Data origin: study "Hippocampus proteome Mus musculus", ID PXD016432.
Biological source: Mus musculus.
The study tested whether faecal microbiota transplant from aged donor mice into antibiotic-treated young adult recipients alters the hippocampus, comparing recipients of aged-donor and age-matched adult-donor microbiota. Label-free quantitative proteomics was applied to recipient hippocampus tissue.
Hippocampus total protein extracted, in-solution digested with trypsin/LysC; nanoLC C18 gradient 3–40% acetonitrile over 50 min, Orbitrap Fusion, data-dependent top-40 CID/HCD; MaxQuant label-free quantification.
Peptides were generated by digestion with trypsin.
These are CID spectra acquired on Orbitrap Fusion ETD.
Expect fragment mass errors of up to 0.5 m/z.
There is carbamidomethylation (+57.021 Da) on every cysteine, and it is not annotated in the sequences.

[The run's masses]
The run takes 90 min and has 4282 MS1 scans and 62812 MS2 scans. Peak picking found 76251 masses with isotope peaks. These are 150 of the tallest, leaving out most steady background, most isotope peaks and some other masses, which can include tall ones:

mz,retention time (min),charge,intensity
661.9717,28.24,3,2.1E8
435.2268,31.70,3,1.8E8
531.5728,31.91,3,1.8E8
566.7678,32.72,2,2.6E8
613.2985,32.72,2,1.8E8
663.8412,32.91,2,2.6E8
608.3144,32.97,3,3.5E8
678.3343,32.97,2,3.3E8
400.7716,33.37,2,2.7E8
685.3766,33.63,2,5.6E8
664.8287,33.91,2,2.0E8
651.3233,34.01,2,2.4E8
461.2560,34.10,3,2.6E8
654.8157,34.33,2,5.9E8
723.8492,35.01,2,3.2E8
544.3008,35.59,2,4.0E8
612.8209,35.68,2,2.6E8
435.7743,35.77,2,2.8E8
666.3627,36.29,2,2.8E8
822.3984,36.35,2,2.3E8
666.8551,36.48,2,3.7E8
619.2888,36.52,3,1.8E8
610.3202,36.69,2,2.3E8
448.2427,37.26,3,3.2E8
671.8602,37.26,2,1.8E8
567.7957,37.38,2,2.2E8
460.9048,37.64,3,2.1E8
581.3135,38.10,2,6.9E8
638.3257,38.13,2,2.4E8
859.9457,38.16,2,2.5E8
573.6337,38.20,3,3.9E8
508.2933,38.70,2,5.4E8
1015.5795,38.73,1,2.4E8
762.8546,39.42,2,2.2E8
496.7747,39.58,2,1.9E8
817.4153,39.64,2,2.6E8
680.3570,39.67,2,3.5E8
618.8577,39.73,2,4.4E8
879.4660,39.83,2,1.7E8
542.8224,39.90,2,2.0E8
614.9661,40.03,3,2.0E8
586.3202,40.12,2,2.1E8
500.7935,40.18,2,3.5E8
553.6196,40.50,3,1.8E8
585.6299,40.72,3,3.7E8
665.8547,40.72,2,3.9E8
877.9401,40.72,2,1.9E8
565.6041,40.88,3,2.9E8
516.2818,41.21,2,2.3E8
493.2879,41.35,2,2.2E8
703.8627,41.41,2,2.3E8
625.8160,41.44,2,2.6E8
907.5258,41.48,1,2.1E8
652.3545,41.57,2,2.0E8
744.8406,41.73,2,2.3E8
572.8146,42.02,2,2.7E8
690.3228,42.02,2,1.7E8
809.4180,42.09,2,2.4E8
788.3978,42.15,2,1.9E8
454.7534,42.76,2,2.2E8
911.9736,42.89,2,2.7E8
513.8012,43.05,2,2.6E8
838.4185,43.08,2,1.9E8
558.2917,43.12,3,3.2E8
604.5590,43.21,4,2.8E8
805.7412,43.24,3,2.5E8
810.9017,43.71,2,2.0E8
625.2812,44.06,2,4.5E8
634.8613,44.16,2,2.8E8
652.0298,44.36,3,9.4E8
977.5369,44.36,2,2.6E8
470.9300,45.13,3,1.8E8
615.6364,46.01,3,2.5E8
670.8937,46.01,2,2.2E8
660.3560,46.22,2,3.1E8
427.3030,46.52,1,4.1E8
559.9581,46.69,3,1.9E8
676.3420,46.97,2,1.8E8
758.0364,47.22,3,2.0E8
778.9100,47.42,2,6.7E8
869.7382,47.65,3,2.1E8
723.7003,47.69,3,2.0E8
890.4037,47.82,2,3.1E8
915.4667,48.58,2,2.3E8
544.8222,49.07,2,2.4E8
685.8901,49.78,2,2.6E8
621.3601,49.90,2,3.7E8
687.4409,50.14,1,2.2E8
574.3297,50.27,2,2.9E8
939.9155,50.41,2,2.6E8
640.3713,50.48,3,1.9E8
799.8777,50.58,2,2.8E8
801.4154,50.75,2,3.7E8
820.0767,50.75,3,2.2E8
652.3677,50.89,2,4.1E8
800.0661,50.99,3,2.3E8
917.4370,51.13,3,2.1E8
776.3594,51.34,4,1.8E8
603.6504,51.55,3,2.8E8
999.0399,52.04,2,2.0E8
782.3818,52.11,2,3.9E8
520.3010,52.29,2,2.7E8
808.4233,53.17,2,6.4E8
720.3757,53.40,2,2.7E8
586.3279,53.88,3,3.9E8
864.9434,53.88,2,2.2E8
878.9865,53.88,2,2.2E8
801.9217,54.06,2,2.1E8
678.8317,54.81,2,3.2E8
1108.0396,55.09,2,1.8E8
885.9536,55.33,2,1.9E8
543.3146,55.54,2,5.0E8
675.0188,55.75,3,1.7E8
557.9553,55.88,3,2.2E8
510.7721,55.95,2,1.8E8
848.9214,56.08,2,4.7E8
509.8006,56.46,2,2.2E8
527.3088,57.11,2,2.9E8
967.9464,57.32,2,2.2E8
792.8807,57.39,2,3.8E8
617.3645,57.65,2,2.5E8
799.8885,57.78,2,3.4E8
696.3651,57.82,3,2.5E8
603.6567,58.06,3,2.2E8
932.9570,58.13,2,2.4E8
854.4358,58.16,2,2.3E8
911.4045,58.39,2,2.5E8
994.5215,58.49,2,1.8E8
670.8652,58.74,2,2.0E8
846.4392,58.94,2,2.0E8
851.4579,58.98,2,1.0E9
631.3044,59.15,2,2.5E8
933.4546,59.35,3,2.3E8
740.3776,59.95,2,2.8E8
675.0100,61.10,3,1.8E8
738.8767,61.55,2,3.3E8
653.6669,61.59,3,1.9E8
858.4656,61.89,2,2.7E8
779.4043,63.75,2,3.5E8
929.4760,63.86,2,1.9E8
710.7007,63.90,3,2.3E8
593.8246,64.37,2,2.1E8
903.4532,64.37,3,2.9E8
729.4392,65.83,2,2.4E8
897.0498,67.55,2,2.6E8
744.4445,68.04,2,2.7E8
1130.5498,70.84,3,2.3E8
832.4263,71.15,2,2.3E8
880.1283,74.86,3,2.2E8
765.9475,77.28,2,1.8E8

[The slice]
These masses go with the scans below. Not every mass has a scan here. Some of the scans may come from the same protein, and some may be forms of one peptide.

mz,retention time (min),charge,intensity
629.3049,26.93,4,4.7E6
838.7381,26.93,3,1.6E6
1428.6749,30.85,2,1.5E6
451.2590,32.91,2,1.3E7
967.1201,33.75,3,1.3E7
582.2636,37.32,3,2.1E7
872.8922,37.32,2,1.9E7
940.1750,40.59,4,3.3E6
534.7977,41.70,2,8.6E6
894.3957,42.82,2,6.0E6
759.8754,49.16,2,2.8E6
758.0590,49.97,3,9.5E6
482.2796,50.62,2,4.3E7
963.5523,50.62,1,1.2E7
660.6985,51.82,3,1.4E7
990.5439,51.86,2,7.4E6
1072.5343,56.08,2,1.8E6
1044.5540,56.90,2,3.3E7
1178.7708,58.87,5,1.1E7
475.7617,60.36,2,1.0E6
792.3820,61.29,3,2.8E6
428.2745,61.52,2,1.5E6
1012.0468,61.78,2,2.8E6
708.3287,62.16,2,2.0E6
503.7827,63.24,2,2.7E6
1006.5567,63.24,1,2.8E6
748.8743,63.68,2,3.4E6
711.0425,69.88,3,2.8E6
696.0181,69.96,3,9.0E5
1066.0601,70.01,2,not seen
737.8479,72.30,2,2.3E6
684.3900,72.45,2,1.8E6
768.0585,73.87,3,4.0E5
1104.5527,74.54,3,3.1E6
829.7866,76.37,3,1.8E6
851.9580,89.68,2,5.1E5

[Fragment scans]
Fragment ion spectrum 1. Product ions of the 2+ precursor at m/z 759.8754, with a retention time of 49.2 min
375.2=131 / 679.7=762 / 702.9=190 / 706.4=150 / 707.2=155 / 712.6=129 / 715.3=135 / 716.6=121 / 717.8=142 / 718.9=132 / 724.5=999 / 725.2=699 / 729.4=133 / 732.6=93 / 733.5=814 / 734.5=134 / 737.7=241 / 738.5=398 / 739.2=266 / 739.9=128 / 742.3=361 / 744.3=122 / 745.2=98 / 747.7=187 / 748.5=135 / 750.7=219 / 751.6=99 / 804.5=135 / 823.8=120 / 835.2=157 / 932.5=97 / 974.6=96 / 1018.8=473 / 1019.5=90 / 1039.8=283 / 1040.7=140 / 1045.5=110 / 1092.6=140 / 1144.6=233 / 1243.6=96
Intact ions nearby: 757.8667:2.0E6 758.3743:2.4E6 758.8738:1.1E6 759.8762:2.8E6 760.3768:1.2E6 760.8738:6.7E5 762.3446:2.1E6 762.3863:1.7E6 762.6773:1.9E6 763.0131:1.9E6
Putative peptide: [Carbamyl]-AAQLCGAGMAAVVEK
How sure: 75%
From: Hexokinase-1 (Hk1, P17710), if the peptide is right
Fragment annotation: 375.2 is y3 | 702.9 is y14(2+) | 715.3 is b7 | 804.5 is y8 | 932.5 is y10 | 974.6 is b10 | 1045.5 is b11 | 1092.6 is y11 | 1144.6 is b12 | 1243.6 is b13

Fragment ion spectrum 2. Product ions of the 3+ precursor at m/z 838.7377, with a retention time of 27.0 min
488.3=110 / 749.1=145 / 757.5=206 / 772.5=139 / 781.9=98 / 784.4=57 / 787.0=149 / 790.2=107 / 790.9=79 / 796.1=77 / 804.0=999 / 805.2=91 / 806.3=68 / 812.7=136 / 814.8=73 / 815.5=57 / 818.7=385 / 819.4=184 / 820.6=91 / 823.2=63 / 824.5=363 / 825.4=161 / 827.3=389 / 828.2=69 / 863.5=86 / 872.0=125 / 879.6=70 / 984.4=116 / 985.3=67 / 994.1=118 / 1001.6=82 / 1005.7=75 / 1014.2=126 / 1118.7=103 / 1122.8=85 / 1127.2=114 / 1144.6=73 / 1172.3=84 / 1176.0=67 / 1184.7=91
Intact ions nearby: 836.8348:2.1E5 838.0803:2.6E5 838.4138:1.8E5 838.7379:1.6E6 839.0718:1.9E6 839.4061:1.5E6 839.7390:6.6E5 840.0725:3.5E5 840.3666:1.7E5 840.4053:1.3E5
Putative peptide: [Carbamyl]-QVEKNDEDQKIEQDGVKPEDK
How sure: 85%
From: Neuromodulin (Gap43, P06837)
Fragment annotation: 488.3 is y4 | 757.5 is b6 or y13(2+) | 772.5 is y7 | 781.9 is y20(3+) | 790.2 is b20(3+) | 872.0 is b14(2+) | 879.6 is y15(2+) | 994.1 is y17(2+) | 1001.6 is b8 | 1014.2 is b17(2+) | 1122.8 is y19(2+) | 1127.2 is b19(2+) | 1144.6 is y10 | 1172.3 is y20(2+) | 1184.7 is b20(2+)

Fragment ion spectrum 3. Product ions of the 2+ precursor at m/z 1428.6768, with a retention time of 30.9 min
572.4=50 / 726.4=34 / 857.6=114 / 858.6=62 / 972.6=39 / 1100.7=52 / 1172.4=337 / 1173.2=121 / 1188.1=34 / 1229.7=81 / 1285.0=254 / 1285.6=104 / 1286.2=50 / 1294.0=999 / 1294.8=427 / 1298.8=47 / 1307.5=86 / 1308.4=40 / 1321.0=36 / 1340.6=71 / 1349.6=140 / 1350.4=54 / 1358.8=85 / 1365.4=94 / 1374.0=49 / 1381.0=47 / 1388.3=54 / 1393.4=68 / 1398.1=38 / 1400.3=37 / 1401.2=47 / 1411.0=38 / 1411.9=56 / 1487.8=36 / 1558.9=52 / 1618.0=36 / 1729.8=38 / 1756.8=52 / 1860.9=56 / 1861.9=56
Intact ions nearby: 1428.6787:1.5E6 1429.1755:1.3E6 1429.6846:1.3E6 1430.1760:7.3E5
Putative peptide: AAQPPTETAESSQAEEEKDAVDEAKPK
How sure: 90%
From: Neuromodulin (Gap43, P06837)
Fragment annotation: 572.4 is y5 | 857.6 is y8 | 858.6 is y8+i | 972.6 is y9 | 1100.7 is y10 | 1229.7 is y11 | 1294.0 is y24(2+) | 1307.5 is b25(2+) | 1358.8 is y12 | 1393.4 is y26(2+) | 1487.8 is y13 | 1558.9 is y14 | 1756.8 is b17 | 1860.9 is y17 | 1861.9 is y17+i

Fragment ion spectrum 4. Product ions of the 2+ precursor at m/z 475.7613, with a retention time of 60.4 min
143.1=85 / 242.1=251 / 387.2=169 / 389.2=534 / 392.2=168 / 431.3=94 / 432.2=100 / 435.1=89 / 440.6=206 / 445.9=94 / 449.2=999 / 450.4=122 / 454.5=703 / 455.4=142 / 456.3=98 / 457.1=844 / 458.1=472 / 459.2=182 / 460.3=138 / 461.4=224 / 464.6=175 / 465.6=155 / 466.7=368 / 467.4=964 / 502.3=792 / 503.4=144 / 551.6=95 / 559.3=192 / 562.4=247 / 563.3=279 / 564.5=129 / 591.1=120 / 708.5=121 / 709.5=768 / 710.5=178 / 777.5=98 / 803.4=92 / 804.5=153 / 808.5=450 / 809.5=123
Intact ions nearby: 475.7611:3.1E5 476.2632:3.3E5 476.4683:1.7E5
Putative peptide: [Carbamyl]-VVFLGNMK
How sure: 90%
From: Coronin-2B (Coro2b, Q8BH44)
Fragment annotation: 143.1 is b1 | 242.1 is b2 | 389.2 is b3 | 392.2 is y3 | 432.2 is y4-NH3 | 449.2 is y4 | 450.4 is y4+i | 466.7 is prec-H2O(2+) | 502.3 is b4 | 503.4 is b4+i | 559.3 is b5 | 562.4 is y5 | 709.5 is y6 | 710.5 is y6+i | 804.5 is b7 | 808.5 is y7 | 809.5 is y7+i

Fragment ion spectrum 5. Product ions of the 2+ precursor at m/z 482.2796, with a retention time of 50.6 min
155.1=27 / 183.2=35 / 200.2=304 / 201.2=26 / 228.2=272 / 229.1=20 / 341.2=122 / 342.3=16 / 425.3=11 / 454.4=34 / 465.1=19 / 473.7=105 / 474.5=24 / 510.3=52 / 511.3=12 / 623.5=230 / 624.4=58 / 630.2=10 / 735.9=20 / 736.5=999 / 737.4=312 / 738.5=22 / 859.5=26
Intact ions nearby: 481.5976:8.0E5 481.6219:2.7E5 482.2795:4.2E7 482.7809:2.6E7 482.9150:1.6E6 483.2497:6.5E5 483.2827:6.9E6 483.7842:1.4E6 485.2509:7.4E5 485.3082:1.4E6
Putative peptide: NILIDFTK
How sure: 99%
From: Hexokinase-1 (Hk1, P17710) (or a close relative)
Fragment annotation: 200.2 is a2 | 228.2 is b2 | 341.2 is b3 | 454.4 is b4 | 510.3 is y4 | 511.3 is y4+i | 623.5 is y5 | 624.4 is y5+i | 736.5 is y6 | 737.4 is y6+i

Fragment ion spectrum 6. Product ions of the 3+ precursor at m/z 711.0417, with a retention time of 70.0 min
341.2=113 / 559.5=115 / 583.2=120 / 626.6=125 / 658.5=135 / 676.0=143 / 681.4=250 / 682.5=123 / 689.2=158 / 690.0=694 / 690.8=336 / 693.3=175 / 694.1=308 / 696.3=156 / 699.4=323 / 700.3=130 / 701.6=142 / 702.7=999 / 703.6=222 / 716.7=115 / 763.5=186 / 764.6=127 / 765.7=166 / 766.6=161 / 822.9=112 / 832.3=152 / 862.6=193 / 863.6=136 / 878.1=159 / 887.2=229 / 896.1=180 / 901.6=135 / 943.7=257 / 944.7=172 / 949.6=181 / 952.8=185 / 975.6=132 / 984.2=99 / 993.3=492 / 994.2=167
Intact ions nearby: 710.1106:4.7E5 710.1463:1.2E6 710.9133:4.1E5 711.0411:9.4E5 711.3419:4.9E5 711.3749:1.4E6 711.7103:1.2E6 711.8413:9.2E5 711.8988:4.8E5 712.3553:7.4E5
Putative peptide: [Carbamyl]-AILQQLGLNSTCDDSILVK
How sure: 35%
From: Hexokinase-1 (Hk1, P17710), if the peptide is right
Fragment annotation: 341.2 is b3 | 559.5 is y5 | 626.6 is y11(2+) | 693.3 is b6-NH3 | 832.3 is y15(2+) | 862.6 is b8-H2O | 863.6 is b8-H2O+i | 878.1 is b16-H2O(2+) | 887.2 is b16(2+) or y16-H2O(2+) | 896.1 is y16(2+) | 943.7 is b17(2+) or y17-H2O(2+) | 949.6 is y8 | 952.8 is y17(2+) | 984.2 is b18-H2O(2+) | 993.3 is b18(2+)

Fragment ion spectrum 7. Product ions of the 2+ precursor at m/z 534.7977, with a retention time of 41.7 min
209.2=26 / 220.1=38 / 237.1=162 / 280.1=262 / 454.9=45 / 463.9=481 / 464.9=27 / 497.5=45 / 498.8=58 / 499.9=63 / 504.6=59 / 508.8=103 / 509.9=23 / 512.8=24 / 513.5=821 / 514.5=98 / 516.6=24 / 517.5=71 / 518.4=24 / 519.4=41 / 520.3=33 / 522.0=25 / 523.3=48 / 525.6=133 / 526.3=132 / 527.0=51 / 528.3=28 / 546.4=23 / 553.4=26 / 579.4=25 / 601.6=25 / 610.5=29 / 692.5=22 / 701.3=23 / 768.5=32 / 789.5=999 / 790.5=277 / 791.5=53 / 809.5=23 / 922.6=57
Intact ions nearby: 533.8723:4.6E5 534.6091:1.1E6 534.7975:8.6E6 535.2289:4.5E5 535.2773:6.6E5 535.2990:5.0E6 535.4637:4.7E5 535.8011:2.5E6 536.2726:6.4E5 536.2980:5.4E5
Putative peptide: [Carbamyl]-VHPISTMIK
How sure: 85%
From: L-lactate dehydrogenase A chain (Ldha, P06151)
Fragment annotation: 280.1 is b2 | 463.9 is y8(2+) | 525.6 is prec-H2O(2+) | 579.4 is y5 | 692.5 is y6 | 789.5 is y7 | 790.5 is y7+i | 809.5 is b7 | 922.6 is b8

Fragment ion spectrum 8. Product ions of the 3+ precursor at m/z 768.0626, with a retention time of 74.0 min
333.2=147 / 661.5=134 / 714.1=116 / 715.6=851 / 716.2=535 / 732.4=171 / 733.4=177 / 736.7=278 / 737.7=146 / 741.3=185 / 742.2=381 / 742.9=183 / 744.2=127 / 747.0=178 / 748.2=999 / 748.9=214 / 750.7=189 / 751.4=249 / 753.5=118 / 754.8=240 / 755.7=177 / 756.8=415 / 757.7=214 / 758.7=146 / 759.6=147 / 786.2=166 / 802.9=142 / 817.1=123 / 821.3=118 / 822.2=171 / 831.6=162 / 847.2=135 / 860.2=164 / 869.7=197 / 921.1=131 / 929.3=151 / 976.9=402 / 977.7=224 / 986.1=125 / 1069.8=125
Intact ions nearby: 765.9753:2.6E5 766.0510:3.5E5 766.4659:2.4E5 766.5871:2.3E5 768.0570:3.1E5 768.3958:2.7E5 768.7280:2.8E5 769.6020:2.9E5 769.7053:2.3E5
Putative peptide: [Carbamyl]-HFDPFTEGIVDGIVANTLSVK
How sure: 35%
From: 1-phosphatidylinositol 4,5-bisphosphate phosphodiesterase beta-1 (Plcb1, Q9Z1B3), if the peptide is right
Fragment annotation: 333.2 is y3 | 661.5 is y6 | 732.4 is y7 | 736.7 is b13(2+) | 786.2 is b14(2+) | 821.3 is b15(2+) | 831.6 is y8 | 929.3 is b17(2+) | 976.9 is b18-H2O(2+) or b18-NH3(2+)

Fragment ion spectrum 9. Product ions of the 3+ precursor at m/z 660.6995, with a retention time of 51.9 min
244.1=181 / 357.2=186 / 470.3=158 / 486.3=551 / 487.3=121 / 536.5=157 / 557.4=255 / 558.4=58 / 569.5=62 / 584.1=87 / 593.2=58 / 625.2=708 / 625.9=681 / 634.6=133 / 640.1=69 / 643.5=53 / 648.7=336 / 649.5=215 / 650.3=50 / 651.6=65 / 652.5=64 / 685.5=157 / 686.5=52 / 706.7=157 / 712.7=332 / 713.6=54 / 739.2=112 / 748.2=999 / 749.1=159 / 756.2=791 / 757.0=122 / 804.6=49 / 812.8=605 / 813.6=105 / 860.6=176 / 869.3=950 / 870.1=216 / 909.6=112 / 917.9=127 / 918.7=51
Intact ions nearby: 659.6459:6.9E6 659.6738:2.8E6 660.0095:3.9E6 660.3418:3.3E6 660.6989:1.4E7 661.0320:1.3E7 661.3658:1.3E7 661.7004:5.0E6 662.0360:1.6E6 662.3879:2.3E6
Putative peptide: DQLIVNLLKEEQAPQNK
How sure: 99%
From: L-lactate dehydrogenase A chain (Ldha, P06151)
Fragment annotation: 244.1 is b2 | 357.2 is b3 | 470.3 is b4 | 486.3 is y4 | 487.3 is y4+i | 536.5 is y9(2+) | 557.4 is y5 | 558.4 is y5+i | 569.5 is b5 | 584.1 is b10(2+) or y10-H2O(2+) | 593.2 is y10(2+) | 648.7 is b11(2+) | 685.5 is y6 | 686.5 is y6+i | 706.7 is y12(2+) | 712.7 is b12(2+) | 748.2 is b13(2+) | 756.2 is y13(2+) | 812.8 is y14(2+) | 860.6 is b15(2+) | 869.3 is y15(2+) | 909.6 is b8 | 917.9 is b16(2+)

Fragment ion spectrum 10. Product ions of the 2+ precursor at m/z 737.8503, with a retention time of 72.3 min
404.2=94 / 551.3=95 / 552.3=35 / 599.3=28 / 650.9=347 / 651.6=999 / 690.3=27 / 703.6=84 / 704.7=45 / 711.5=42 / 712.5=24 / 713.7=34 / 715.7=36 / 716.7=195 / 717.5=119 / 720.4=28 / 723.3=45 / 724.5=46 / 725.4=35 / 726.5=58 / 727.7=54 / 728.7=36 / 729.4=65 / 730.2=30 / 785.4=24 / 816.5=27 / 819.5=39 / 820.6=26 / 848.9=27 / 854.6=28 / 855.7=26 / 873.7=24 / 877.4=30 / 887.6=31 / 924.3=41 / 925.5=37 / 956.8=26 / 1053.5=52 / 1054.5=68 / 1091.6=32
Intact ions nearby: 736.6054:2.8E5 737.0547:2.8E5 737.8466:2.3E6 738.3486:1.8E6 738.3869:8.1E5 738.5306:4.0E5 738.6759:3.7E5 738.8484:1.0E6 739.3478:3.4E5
Putative peptide: [Carbamyl]-MPLGFTFSFPCK
How sure: 40%
From: Hexokinase-1 (Hk1, P17710), if the peptide is right
Fragment annotation: 404.2 is y3 | 551.3 is y4 | 552.3 is y4+i | 650.9 is y11(2+) | 690.3 is b6 | 785.4 is y6 | 819.5 is b7-H2O | 820.6 is b7-H2O+i | 924.3 is b8 | 1053.5 is b9-H2O

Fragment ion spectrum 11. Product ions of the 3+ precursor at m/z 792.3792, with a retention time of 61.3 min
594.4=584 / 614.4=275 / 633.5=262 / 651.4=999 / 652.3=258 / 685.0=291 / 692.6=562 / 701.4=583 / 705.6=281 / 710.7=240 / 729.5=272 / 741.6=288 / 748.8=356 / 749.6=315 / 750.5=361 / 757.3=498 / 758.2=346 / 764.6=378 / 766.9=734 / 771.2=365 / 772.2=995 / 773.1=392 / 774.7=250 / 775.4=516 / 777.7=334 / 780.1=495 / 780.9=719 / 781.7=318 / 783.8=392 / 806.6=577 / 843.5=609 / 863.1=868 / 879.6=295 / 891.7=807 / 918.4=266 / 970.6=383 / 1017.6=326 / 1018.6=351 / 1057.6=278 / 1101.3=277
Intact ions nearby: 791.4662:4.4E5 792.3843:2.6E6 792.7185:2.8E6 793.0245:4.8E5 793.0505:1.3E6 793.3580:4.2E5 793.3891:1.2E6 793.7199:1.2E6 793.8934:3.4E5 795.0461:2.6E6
Putative peptide: [Carbamyl]-SIPDGTEHGDFLALDLGGTNFR
How sure: 35%
From: Hexokinase-1 (Hk1, P17710), if the peptide is right
Fragment annotation: 594.4 is y5 | 614.4 is b6 | 633.5 is y6-H2O | 651.4 is y6 | 652.3 is y6+i | 692.6 is b13(2+) | 748.8 is y14(2+) or b14(2+) | 764.6 is y7 | 806.6 is b15(2+) | 863.1 is b16(2+) | 879.6 is y8 | 891.7 is b17(2+) | 970.6 is b19(2+) | 1057.6 is y20-H2O(2+) | 1101.3 is b21(2+)

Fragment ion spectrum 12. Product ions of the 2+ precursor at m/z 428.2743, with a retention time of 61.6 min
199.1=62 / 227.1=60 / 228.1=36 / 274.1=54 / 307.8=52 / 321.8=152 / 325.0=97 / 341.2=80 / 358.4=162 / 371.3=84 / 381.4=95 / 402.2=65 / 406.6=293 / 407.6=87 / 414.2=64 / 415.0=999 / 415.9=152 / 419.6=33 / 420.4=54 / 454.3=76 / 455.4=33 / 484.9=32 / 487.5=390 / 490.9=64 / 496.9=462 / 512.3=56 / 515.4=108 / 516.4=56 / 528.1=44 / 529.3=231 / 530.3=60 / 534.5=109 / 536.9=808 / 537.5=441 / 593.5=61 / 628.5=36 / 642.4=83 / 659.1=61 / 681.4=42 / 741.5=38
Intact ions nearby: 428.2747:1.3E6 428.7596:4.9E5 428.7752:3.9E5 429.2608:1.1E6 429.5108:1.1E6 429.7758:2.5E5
Putative peptide: [Carbamyl]-LALLQVR
How sure: 35%
From: Hexokinase-1 (Hk1, P17710) (or a close relative), if the peptide is right
Fragment annotation: 274.1 is y2 | 341.2 is b3 | 402.2 is y3 | 454.3 is b4 | 515.4 is y4 | 628.5 is y5 | 681.4 is b6

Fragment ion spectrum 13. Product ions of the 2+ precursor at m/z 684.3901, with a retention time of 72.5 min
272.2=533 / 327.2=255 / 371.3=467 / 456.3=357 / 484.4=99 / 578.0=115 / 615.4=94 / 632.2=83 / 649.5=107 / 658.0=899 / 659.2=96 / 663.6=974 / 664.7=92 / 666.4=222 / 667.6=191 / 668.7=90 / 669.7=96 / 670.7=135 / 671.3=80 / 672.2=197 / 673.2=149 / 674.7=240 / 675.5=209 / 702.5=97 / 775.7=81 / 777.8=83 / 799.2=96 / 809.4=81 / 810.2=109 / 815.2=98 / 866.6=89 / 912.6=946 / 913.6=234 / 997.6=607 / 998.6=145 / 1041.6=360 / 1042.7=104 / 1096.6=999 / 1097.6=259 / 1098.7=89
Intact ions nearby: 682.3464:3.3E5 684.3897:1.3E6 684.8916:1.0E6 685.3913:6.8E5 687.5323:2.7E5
Putative peptide: [Carbamyl]-GLIEPISMIVPR
How sure: 85%
From: Coronin-2B (Coro2b, Q8BH44)
Fragment annotation: 272.2 is y2 | 327.2 is b3 | 371.3 is y3 | 456.3 is b4 | 484.4 is y4 | 578.0 is y10(2+) | 615.4 is y5 | 666.4 is b6 | 702.5 is y6 | 866.6 is b8-H2O | 912.6 is y8 | 913.6 is y8+i | 997.6 is b9 | 998.6 is b9+i | 1041.6 is y9 | 1042.7 is y9+i | 1096.6 is b10 | 1097.6 is b10+i

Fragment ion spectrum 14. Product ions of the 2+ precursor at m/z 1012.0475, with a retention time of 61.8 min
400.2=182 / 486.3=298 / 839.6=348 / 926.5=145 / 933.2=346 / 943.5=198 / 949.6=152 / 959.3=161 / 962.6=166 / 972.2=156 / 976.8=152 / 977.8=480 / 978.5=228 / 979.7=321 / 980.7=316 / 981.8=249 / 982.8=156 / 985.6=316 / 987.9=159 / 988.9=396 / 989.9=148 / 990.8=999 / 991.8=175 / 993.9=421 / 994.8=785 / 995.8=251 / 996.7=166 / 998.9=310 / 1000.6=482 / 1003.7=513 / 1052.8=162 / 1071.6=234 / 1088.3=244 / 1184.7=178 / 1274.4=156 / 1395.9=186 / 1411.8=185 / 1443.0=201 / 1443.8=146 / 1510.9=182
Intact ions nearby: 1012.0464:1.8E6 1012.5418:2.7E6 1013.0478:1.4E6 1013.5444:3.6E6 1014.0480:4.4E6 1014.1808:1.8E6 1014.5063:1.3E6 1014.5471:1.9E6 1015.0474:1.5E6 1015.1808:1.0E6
Putative peptide: [Carbamyl]-DQLIVNLLKEEQAPQNK
How sure: 80%
From: L-lactate dehydrogenase A chain (Ldha, P06151), if the peptide is right
Fragment annotation: 400.2 is b3 | 486.3 is y4 | 839.6 is b7 | 926.5 is y8-NH3 | 933.2 is y16(2+) | 943.5 is y8 | 1071.6 is y9 | 1184.7 is y10 | 1411.8 is y12 | 1510.9 is y13

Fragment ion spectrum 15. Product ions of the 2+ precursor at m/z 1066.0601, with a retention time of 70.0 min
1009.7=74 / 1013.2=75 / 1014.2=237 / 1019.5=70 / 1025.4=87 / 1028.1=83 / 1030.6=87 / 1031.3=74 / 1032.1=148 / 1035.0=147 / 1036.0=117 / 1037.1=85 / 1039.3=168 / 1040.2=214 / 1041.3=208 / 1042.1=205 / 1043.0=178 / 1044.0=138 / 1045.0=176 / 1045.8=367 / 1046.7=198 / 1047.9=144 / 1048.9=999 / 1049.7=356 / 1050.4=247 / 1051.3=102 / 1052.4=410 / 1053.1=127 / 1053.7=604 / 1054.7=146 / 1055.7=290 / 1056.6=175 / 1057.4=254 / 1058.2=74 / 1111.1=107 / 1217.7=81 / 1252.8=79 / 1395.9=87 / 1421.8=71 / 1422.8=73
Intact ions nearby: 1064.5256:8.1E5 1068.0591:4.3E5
Putative peptide: [Carbamyl]-AILQQLGLNSTCDDSILVK
How sure: 30%
From: Hexokinase-1 (Hk1, P17710), if the peptide is right
Fragment annotation: 1057.4 is prec-H2O(2+) | 1421.8 is y13 | 1422.8 is y13+i

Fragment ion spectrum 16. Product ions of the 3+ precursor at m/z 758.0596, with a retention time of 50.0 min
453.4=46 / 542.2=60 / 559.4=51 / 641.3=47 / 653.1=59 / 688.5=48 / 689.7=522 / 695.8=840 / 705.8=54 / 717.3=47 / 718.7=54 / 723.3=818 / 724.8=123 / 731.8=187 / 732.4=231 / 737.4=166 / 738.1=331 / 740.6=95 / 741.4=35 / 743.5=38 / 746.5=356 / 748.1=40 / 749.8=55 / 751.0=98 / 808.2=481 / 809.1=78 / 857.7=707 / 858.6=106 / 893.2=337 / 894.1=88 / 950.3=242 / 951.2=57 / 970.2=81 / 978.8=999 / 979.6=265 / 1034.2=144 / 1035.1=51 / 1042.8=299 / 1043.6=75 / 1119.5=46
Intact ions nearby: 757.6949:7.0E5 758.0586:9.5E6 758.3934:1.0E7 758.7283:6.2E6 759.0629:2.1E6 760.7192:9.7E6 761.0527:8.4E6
Putative peptide: TSQGNAVNPVWEEEPIVFKK
How sure: 90%
From: 1-phosphatidylinositol 4,5-bisphosphate phosphodiesterase beta-1 (Plcb1, Q9Z1B3)
Fragment annotation: 542.2 is b6-NH3 | 559.4 is b6 | 641.3 is b7-NH3 | 695.8 is y18(3+) | 724.8 is y19(3+) | 731.8 is y6 | 751.0 is y12(2+) | 808.2 is y13(2+) | 857.7 is y14(2+) | 893.2 is y15(2+) | 950.3 is y16(2+) | 978.8 is y17(2+) | 1042.8 is y18(2+)

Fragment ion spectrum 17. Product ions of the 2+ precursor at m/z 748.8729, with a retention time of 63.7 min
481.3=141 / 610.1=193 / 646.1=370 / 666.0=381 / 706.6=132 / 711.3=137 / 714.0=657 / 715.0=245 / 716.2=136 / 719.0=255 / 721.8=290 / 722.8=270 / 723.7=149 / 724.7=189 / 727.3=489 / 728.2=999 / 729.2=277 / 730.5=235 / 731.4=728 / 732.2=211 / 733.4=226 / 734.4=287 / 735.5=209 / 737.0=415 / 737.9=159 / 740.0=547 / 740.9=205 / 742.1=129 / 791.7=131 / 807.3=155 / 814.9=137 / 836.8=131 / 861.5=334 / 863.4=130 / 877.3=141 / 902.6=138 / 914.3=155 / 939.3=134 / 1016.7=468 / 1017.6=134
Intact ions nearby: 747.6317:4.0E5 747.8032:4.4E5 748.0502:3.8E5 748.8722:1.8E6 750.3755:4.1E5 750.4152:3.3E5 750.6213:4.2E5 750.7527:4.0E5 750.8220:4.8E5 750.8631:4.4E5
Putative peptide: no reliable match

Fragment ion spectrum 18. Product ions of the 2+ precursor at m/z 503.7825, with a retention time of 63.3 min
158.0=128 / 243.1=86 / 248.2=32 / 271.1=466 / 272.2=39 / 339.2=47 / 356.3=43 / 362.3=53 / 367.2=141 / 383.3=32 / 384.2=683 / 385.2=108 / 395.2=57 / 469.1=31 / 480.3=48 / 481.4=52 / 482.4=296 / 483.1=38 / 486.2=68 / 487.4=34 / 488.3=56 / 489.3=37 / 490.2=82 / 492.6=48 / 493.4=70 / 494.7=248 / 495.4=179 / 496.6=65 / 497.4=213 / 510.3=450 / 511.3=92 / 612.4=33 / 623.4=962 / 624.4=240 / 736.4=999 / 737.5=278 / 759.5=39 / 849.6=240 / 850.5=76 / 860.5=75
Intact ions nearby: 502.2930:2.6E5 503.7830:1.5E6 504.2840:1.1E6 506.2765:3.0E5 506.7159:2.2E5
Relative to scan 5, the neutral mass is about 43.01 Da heavier. Shared peaks include that scan's y4, y5 and y6. Moved by the same mass: scan 5's b2 to 271.1, b3 to 384.2, b4 to 497.4.
Putative peptide: [Carbamyl]-NILIDFTK
How sure: 85%
From: Hexokinase-1 (Hk1, P17710) (or a close relative)
Fragment annotation: 158.0 is b1 | 243.1 is a2 | 248.2 is y2 | 271.1 is b2 | 356.3 is a3 | 367.2 is b3-NH3 | 384.2 is b3 | 385.2 is b3+i | 395.2 is y3 | 480.3 is b4-NH3 | 494.7 is prec-H2O(2+) | 497.4 is b4 | 510.3 is y4 | 511.3 is y4+i | 612.4 is b5 | 623.4 is y5 | 624.4 is y5+i | 736.4 is y6 | 737.5 is y6+i | 759.5 is b6 | 849.6 is y7 | 850.5 is y7+i | 860.5 is b7

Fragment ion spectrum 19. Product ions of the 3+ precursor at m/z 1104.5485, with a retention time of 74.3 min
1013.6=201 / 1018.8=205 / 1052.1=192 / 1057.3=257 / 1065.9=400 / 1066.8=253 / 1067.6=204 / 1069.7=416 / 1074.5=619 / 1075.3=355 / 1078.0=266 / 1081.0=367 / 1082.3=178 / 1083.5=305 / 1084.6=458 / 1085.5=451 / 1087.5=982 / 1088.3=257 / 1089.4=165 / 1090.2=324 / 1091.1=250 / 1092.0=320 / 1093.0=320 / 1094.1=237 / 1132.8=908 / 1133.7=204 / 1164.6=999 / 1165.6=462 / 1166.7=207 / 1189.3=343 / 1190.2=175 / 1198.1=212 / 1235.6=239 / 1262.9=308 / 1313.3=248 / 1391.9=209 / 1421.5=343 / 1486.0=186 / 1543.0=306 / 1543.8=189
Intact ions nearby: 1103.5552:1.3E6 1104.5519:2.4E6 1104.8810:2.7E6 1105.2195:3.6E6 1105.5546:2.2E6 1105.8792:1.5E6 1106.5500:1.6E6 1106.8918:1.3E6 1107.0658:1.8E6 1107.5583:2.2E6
Putative peptide: NLNEDTTFLPFTREELGGLPEDFLSSLEK
How sure: 90%
From: Thimet oligopeptidase (Thop1, Q8C1A5)
Fragment annotation: 1074.5 is b19(2+) | 1132.8 is y20(2+) | 1164.6 is y10 | 1165.6 is y10+i | 1189.3 is y21(2+) | 1262.9 is y22(2+) | 1313.3 is y23(2+) | 1391.9 is y13 | 1421.5 is y25(2+) | 1486.0 is y26(2+) | 1543.0 is y27(2+)

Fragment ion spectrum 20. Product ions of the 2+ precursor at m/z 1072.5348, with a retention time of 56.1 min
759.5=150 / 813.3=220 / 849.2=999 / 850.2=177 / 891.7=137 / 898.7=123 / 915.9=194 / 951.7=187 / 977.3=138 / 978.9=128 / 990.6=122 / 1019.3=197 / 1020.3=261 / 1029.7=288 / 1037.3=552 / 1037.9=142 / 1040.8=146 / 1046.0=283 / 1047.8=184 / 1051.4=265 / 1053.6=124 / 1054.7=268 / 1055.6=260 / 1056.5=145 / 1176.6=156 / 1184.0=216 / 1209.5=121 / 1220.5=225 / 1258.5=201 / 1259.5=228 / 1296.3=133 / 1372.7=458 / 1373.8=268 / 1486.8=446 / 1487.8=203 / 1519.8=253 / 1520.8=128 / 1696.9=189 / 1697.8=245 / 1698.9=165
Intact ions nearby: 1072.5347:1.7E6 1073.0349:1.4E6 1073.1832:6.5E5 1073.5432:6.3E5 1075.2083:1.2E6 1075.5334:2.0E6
Putative peptide: TSQGNAVNPVWEEEPIVFK
How sure: 65%
From: 1-phosphatidylinositol 4,5-bisphosphate phosphodiesterase beta-1 (Plcb1, Q9Z1B3), if the peptide is right
Fragment annotation: 990.6 is y8 | 1176.6 is y9 | 1372.7 is y11 | 1373.8 is y11+i | 1486.8 is y12 | 1487.8 is y12+i

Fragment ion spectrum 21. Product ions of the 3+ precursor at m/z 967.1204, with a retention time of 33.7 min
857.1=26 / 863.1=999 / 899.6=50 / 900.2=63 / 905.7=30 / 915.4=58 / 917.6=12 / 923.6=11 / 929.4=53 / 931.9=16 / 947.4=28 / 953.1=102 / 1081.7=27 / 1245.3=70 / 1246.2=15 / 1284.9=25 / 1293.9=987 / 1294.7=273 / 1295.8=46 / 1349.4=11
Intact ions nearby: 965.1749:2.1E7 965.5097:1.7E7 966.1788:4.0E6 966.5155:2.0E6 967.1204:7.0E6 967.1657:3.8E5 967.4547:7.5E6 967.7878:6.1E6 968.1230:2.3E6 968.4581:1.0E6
Putative peptide: [Carbamyl]-AAQPPTETAESSQAEEEKDAVDEAKPK
How sure: 35%
From: Neuromodulin (Gap43, P06837), if the peptide is right
Fragment annotation: 863.1 is y24(3+) | 905.7 is y25(3+) | 929.4 is y26(3+) | 1081.7 is y20(2+) | 1245.3 is y23(2+) | 1293.9 is y24(2+)

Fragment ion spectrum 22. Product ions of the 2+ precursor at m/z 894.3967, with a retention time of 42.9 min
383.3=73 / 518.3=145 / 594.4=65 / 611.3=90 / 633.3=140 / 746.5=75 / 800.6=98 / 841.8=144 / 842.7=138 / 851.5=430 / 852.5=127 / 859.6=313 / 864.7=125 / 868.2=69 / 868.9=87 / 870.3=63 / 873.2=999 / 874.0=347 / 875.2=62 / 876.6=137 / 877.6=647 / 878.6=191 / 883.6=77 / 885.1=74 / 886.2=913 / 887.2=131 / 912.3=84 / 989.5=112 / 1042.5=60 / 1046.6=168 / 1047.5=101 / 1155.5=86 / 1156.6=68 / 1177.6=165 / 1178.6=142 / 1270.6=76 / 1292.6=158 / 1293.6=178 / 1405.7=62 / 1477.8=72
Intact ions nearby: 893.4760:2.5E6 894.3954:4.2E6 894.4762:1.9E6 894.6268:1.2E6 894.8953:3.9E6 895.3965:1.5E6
Putative peptide: [Carbamyl]-HMALDMGNEIDTQNR
How sure: 85%
From: Synaptosomal-associated protein 25 (Snap25, P60879)
Fragment annotation: 383.3 is b3 | 518.3 is y4 | 611.3 is b5 | 633.3 is y5 | 746.5 is y6 | 989.5 is y8 | 1042.5 is b9 | 1046.6 is y9 | 1047.5 is y9+i | 1155.5 is b10 | 1156.6 is b10+i | 1177.6 is y10 | 1178.6 is y10+i | 1270.6 is b11 | 1292.6 is y11 | 1405.7 is y12

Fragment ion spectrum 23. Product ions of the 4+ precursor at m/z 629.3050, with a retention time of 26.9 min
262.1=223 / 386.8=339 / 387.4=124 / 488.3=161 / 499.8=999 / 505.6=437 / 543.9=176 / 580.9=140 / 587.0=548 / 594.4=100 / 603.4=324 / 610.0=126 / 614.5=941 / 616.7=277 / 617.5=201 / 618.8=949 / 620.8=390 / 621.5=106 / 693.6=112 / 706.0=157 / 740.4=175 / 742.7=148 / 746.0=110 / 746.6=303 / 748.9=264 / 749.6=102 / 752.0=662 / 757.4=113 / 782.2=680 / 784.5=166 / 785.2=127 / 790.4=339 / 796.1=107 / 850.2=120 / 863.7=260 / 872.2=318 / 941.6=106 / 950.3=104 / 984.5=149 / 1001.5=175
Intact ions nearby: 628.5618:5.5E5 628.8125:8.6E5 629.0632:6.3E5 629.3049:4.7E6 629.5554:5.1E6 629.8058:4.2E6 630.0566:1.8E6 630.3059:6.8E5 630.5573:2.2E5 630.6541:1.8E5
The same neutral mass as scan 2, in a different charge state and at about the same time. Recurring here: scan 2's b8, b14(2+), b20(3+), y4 and y20(3+).
Putative peptide: [Carbamyl]-QVEKNDEDQKIEQDGVKPEDK
How sure: 75%
From: Neuromodulin (Gap43, P06837), if the peptide is right
Fragment annotation: 262.1 is y2 | 386.8 is y7(2+) | 488.3 is y4 | 505.6 is y13(3+) | 543.9 is y14(3+) | 587.0 is y15(3+) | 693.6 is y12(2+) | 706.0 is y18(3+) | 740.4 is b6-NH3 | 752.0 is b19(3+) | 757.4 is b6 or y13(2+) | 782.2 is y20(3+) | 790.4 is b20(3+) | 872.2 is b14(2+) | 950.3 is b16(2+) | 984.5 is b8-NH3 | 1001.5 is b8

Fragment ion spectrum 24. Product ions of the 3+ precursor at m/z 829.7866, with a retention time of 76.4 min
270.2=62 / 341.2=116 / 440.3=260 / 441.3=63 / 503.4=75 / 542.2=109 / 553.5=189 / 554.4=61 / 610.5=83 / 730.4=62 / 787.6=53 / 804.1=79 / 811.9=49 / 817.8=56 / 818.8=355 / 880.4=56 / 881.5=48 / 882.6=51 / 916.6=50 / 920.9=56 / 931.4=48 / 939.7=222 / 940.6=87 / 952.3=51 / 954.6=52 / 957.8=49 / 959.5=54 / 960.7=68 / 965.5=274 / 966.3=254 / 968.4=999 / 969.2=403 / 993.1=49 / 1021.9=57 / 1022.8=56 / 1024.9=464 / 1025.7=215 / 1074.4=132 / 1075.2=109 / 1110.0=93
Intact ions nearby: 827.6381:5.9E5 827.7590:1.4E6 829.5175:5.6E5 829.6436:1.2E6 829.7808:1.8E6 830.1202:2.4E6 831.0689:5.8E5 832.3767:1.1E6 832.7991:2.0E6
Putative peptide: [Carbamyl]-LIAVIGDEDTVTGFLLGGIGELNK
How sure: 40%
From: V-type proton ATPase subunit F (Atp6v1f, Q9D1K2), if the peptide is right
Fragment annotation: 270.2 is b2 | 341.2 is b3 | 440.3 is b4 | 441.3 is b4+i | 503.4 is y4 | 542.2 is y5-H2O | 553.5 is b5 | 554.4 is b5+i | 610.5 is b6 | 730.4 is y7 | 787.6 is y8 | 817.8 is y16(2+) | 939.7 is y18(2+) | 968.4 is y19(2+) | 993.1 is b20(2+) | 1024.9 is y20(2+) | 1074.4 is y21(2+) | 1110.0 is y22(2+)

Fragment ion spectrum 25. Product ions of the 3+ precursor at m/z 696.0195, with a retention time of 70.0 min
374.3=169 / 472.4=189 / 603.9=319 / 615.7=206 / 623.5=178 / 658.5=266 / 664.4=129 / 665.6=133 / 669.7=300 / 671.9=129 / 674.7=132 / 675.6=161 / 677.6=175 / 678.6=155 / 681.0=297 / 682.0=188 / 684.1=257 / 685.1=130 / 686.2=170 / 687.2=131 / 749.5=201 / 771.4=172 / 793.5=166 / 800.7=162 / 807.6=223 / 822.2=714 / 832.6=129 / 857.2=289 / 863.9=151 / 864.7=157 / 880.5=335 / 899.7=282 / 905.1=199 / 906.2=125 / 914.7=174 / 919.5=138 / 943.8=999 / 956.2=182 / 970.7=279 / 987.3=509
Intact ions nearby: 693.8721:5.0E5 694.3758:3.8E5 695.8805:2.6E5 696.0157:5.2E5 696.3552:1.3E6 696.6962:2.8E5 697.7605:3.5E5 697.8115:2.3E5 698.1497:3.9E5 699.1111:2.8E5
Putative peptide: [Carbamyl]-SKPYLTVDQMMDFINLK
How sure: 70%
From: 1-phosphatidylinositol 4,5-bisphosphate phosphodiesterase beta-1 (Plcb1, Q9Z1B3), if the peptide is right
Fragment annotation: 374.3 is y3 | 603.9 is b10(2+) | 669.7 is b11(2+) | 677.6 is y11(2+) | 749.5 is y6 | 800.7 is b13(2+) | 832.6 is b7 | 857.2 is b14(2+) or y14-H2O(2+) | 880.5 is y7 | 914.7 is y15(2+) | 970.7 is b16(2+)

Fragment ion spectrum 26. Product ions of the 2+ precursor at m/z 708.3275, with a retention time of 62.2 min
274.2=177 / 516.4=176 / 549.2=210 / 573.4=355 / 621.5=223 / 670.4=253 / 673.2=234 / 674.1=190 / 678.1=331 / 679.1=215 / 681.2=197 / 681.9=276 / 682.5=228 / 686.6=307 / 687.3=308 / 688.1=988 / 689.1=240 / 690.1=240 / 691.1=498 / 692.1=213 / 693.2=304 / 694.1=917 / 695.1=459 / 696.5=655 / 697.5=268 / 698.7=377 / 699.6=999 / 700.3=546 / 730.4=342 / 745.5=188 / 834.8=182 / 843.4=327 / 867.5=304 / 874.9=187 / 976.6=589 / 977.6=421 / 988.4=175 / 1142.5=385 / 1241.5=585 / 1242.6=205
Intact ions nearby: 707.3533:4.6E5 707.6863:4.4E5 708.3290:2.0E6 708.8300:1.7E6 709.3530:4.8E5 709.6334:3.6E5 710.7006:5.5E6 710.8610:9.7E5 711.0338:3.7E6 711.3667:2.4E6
Putative peptide: [Carbamyl]-MVSGMYMGELVR
How sure: 70%
From: Hexokinase-1 (Hk1, P17710), if the peptide is right
Fragment annotation: 274.2 is b2 or y2 | 516.4 is y4 | 549.2 is b5 | 573.4 is y5 | 621.5 is y11(2+) | 699.6 is prec-H2O(2+) | 843.4 is b7 | 867.5 is y7 | 1142.5 is y10 | 1241.5 is y11 or b11

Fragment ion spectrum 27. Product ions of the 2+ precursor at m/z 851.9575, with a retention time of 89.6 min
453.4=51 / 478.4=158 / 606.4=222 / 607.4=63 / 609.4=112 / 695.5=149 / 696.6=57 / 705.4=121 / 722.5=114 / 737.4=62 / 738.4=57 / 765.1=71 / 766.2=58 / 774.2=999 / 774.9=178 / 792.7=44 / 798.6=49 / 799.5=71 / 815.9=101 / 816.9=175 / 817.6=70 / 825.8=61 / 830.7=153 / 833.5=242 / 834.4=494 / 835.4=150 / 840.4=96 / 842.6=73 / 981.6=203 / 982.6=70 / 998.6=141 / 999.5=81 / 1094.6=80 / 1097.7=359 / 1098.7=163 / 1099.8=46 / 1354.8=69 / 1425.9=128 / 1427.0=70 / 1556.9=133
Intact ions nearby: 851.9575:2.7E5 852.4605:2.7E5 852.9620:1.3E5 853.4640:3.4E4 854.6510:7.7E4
Putative peptide: [Carbamyl]-LPLEILEFVQEAMK
How sure: 90%
From: 1-phosphatidylinositol 4,5-bisphosphate phosphodiesterase beta-1 (Plcb1, Q9Z1B3)
Fragment annotation: 478.4 is y4 or b4-H2O | 606.4 is y5 | 607.4 is y5+i | 609.4 is b5 | 705.4 is y6 | 722.5 is b6 | 765.1 is y13-H2O(2+) | 774.2 is y13(2+) | 833.5 is b7-H2O | 981.6 is y8 | 982.6 is y8+i | 998.6 is b8 | 999.5 is b8+i | 1094.6 is y9 | 1097.7 is b9 | 1098.7 is b9+i | 1354.8 is b11 | 1425.9 is b12 | 1427.0 is b12+i | 1556.9 is b13

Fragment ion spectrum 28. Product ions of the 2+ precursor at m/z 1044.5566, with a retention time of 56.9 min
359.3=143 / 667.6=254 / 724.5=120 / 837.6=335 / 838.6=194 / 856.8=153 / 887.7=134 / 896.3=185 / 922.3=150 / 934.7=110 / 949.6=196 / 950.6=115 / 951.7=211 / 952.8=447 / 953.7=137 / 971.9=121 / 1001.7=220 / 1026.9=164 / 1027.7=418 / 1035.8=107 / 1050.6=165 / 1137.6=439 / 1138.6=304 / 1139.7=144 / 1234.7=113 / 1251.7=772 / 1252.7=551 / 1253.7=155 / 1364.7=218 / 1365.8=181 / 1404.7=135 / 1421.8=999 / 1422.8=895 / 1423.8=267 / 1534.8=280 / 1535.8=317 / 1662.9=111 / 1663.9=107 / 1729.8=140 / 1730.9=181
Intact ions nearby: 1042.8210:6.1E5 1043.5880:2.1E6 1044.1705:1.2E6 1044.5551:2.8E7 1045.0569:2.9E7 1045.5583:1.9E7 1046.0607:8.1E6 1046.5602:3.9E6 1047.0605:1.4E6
Putative peptide: AILQQLGLNSTCDDSILVK
How sure: 99%
From: Hexokinase-1 (Hk1, P17710)
Fragment annotation: 359.3 is y3 | 667.6 is b6 | 724.5 is b7 | 837.6 is b8 | 838.6 is b8+i | 896.3 is y16(2+) | 934.7 is b9-NH3 | 949.6 is y8 | 950.6 is y8+i | 951.7 is b9 | 952.8 is y17(2+) | 1035.8 is prec-H2O(2+) | 1050.6 is y9 | 1137.6 is y10 | 1138.6 is y10+i | 1234.7 is y11-NH3 | 1251.7 is y11 | 1252.7 is y11+i | 1364.7 is y12 | 1365.8 is y12+i | 1404.7 is y13-NH3 | 1421.8 is y13 | 1422.8 is y13+i | 1534.8 is y14 | 1535.8 is y14+i | 1662.9 is y15 | 1663.9 is y15+i | 1729.8 is b16 | 1730.9 is b16+i

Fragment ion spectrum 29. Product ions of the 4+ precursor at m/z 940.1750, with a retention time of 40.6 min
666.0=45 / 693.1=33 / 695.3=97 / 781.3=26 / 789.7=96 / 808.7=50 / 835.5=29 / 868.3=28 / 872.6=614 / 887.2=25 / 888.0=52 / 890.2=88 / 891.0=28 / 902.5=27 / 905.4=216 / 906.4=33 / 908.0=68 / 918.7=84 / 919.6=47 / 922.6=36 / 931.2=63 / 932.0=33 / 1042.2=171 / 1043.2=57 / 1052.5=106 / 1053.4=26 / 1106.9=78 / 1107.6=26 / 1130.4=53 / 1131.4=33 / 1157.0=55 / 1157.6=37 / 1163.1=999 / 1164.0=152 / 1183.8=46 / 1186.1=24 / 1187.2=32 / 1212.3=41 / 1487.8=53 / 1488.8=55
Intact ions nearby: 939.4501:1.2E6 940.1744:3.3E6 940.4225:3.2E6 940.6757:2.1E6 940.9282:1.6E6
Putative peptide: not identified

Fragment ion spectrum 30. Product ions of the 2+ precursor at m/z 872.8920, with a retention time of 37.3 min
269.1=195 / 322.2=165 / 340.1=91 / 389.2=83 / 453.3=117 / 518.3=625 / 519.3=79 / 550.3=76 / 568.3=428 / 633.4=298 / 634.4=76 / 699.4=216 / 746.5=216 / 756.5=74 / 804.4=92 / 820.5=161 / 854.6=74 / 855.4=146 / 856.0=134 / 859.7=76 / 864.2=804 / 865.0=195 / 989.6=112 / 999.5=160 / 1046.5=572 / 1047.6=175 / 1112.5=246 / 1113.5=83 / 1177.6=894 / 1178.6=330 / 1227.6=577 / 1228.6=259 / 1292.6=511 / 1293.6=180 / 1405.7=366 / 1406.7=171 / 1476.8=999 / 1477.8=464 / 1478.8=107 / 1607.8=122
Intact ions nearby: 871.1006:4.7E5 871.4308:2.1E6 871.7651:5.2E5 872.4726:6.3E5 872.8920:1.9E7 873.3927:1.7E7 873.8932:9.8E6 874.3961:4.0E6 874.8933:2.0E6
Relative to scan 22, the neutral mass is about 43.01 Da lighter. Shared peaks include scan 22's y4, y5, y6, y8, y9, y10, y11 and y12. Moved by the same mass: scan 22's b3 to 340.1, b5 to 568.3, b9 to 999.5, b10 to 1112.5, b11 to 1227.6.
Putative peptide: HMALDMGNEIDTQNR
How sure: 99%
From: Synaptosomal-associated protein 25 (Snap25, P60879)
Fragment annotation: 269.1 is b2 | 322.2 is b3-H2O | 340.1 is b3 | 453.3 is b4 | 518.3 is y4 | 519.3 is y4+i | 550.3 is b5-H2O | 568.3 is b5 | 633.4 is y5 | 634.4 is y5+i | 699.4 is b6 | 746.5 is y6 | 756.5 is b7 | 804.4 is y14(2+) | 864.2 is prec-H2O(2+) | 989.6 is y8 | 999.5 is b9 | 1046.5 is y9 | 1047.6 is y9+i | 1112.5 is b10 | 1113.5 is b10+i | 1177.6 is y10 | 1178.6 is y10+i | 1227.6 is b11 | 1228.6 is b11+i | 1292.6 is y11 | 1293.6 is y11+i | 1405.7 is y12 | 1406.7 is y12+i | 1476.8 is y13 | 1477.8 is y13+i | 1607.8 is y14

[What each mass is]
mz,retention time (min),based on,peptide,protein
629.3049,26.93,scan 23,[Carbamyl]-QVEKNDEDQKIEQDGVKPEDK (uncertain),"Gap43, if the peptide is right"
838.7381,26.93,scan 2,[Carbamyl]-QVEKNDEDQKIEQDGVKPEDK,Gap43
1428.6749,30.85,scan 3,AAQPPTETAESSQAEEEKDAVDEAKPK,Gap43
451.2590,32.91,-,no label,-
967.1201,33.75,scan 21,[Carbamyl]-AAQPPTETAESSQAEEEKDAVDEAKPK (only a guess),"Gap43, if the peptide is right"
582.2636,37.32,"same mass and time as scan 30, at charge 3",HMALDMGNEIDTQNR,Snap25
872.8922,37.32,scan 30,HMALDMGNEIDTQNR,Snap25
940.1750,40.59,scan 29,no label,-
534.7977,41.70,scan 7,[Carbamyl]-VHPISTMIK,Ldha
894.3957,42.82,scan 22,[Carbamyl]-HMALDMGNEIDTQNR,Snap25
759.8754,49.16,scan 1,[Carbamyl]-AAQLCGAGMAAVVEK (uncertain),"Hk1, if the peptide is right"
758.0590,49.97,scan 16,TSQGNAVNPVWEEEPIVFKK,Plcb1
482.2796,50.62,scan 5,NILIDFTK,Hk1 (or a close relative)
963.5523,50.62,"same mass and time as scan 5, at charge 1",NILIDFTK,Hk1 (or a close relative)
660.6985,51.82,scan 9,DQLIVNLLKEEQAPQNK,Ldha
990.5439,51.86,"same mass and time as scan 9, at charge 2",DQLIVNLLKEEQAPQNK,Ldha
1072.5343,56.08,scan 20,TSQGNAVNPVWEEEPIVFK (uncertain),"Plcb1, if the peptide is right"
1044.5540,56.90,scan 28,AILQQLGLNSTCDDSILVK,Hk1
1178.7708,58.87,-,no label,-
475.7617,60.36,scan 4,[Carbamyl]-VVFLGNMK,Coro2b
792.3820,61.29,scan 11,[Carbamyl]-SIPDGTEHGDFLALDLGGTNFR (only a guess),"Hk1, if the peptide is right"
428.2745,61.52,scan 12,[Carbamyl]-LALLQVR (only a guess),"Hk1 (or a close relative), if the peptide is right"
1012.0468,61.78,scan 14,[Carbamyl]-DQLIVNLLKEEQAPQNK (uncertain),"Ldha, if the peptide is right"
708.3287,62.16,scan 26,[Carbamyl]-MVSGMYMGELVR (uncertain),"Hk1, if the peptide is right"
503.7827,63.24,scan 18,[Carbamyl]-NILIDFTK,Hk1 (or a close relative)
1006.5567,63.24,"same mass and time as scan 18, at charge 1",[Carbamyl]-NILIDFTK,Hk1 (or a close relative)
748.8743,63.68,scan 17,no label,-
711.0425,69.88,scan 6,[Carbamyl]-AILQQLGLNSTCDDSILVK (only a guess),"Hk1, if the peptide is right"
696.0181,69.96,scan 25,[Carbamyl]-SKPYLTVDQMMDFINLK (uncertain),"Plcb1, if the peptide is right"
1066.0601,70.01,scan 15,[Carbamyl]-AILQQLGLNSTCDDSILVK (only a guess),"Hk1, if the peptide is right"
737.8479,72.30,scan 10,[Carbamyl]-MPLGFTFSFPCK (only a guess),"Hk1, if the peptide is right"
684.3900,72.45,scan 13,[Carbamyl]-GLIEPISMIVPR,Coro2b
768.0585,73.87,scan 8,[Carbamyl]-HFDPFTEGIVDGIVANTLSVK (only a guess),"Plcb1, if the peptide is right"
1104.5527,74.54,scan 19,NLNEDTTFLPFTREELGGLPEDFLSSLEK,Thop1
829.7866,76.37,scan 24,[Carbamyl]-LIAVIGDEDTVTGFLLGGIGELNK (only a guess),"Atp6v1f, if the peptide is right"
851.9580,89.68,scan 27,[Carbamyl]-LPLEILEFVQEAMK,Plcb1

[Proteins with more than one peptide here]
- Scans 2 and 3: 2 peptides of Neuromodulin (Gap43, P06837). These scans cover residues 10-30 and 182-208 of its 227 residues. Scans 21 and 23 may belong here too.
- Scans 4 and 13: 2 peptides of Coronin-2B (Coro2b, Q8BH44). These scans cover residues 228-235 and 348-359 of its 480 residues.
- Scans 5, 18 and 28: 2 peptides of Hexokinase-1 (Hk1, P17710). These scans cover residues 812-819 and 858-876 of its 974 residues. 1 of the peptides could also come from a close relative. Scans 1, 6, 10, 11, 12, 15 and 26 may belong here too.
- Scans 7 and 9: 2 peptides of L-lactate dehydrogenase A chain (Ldha, P06151). These scans cover residues 6-22 and 270-278 of its 332 residues. Scan 14 may belong here too.
- Scans 16 and 27: 2 peptides of 1-phosphatidylinositol 4,5-bisphosphate phosphodiesterase beta-1 (Plcb1, Q9Z1B3). These scans cover residues 717-736 and 1157-1170 of its 1216 residues. Scans 8, 20 and 25 may belong here too.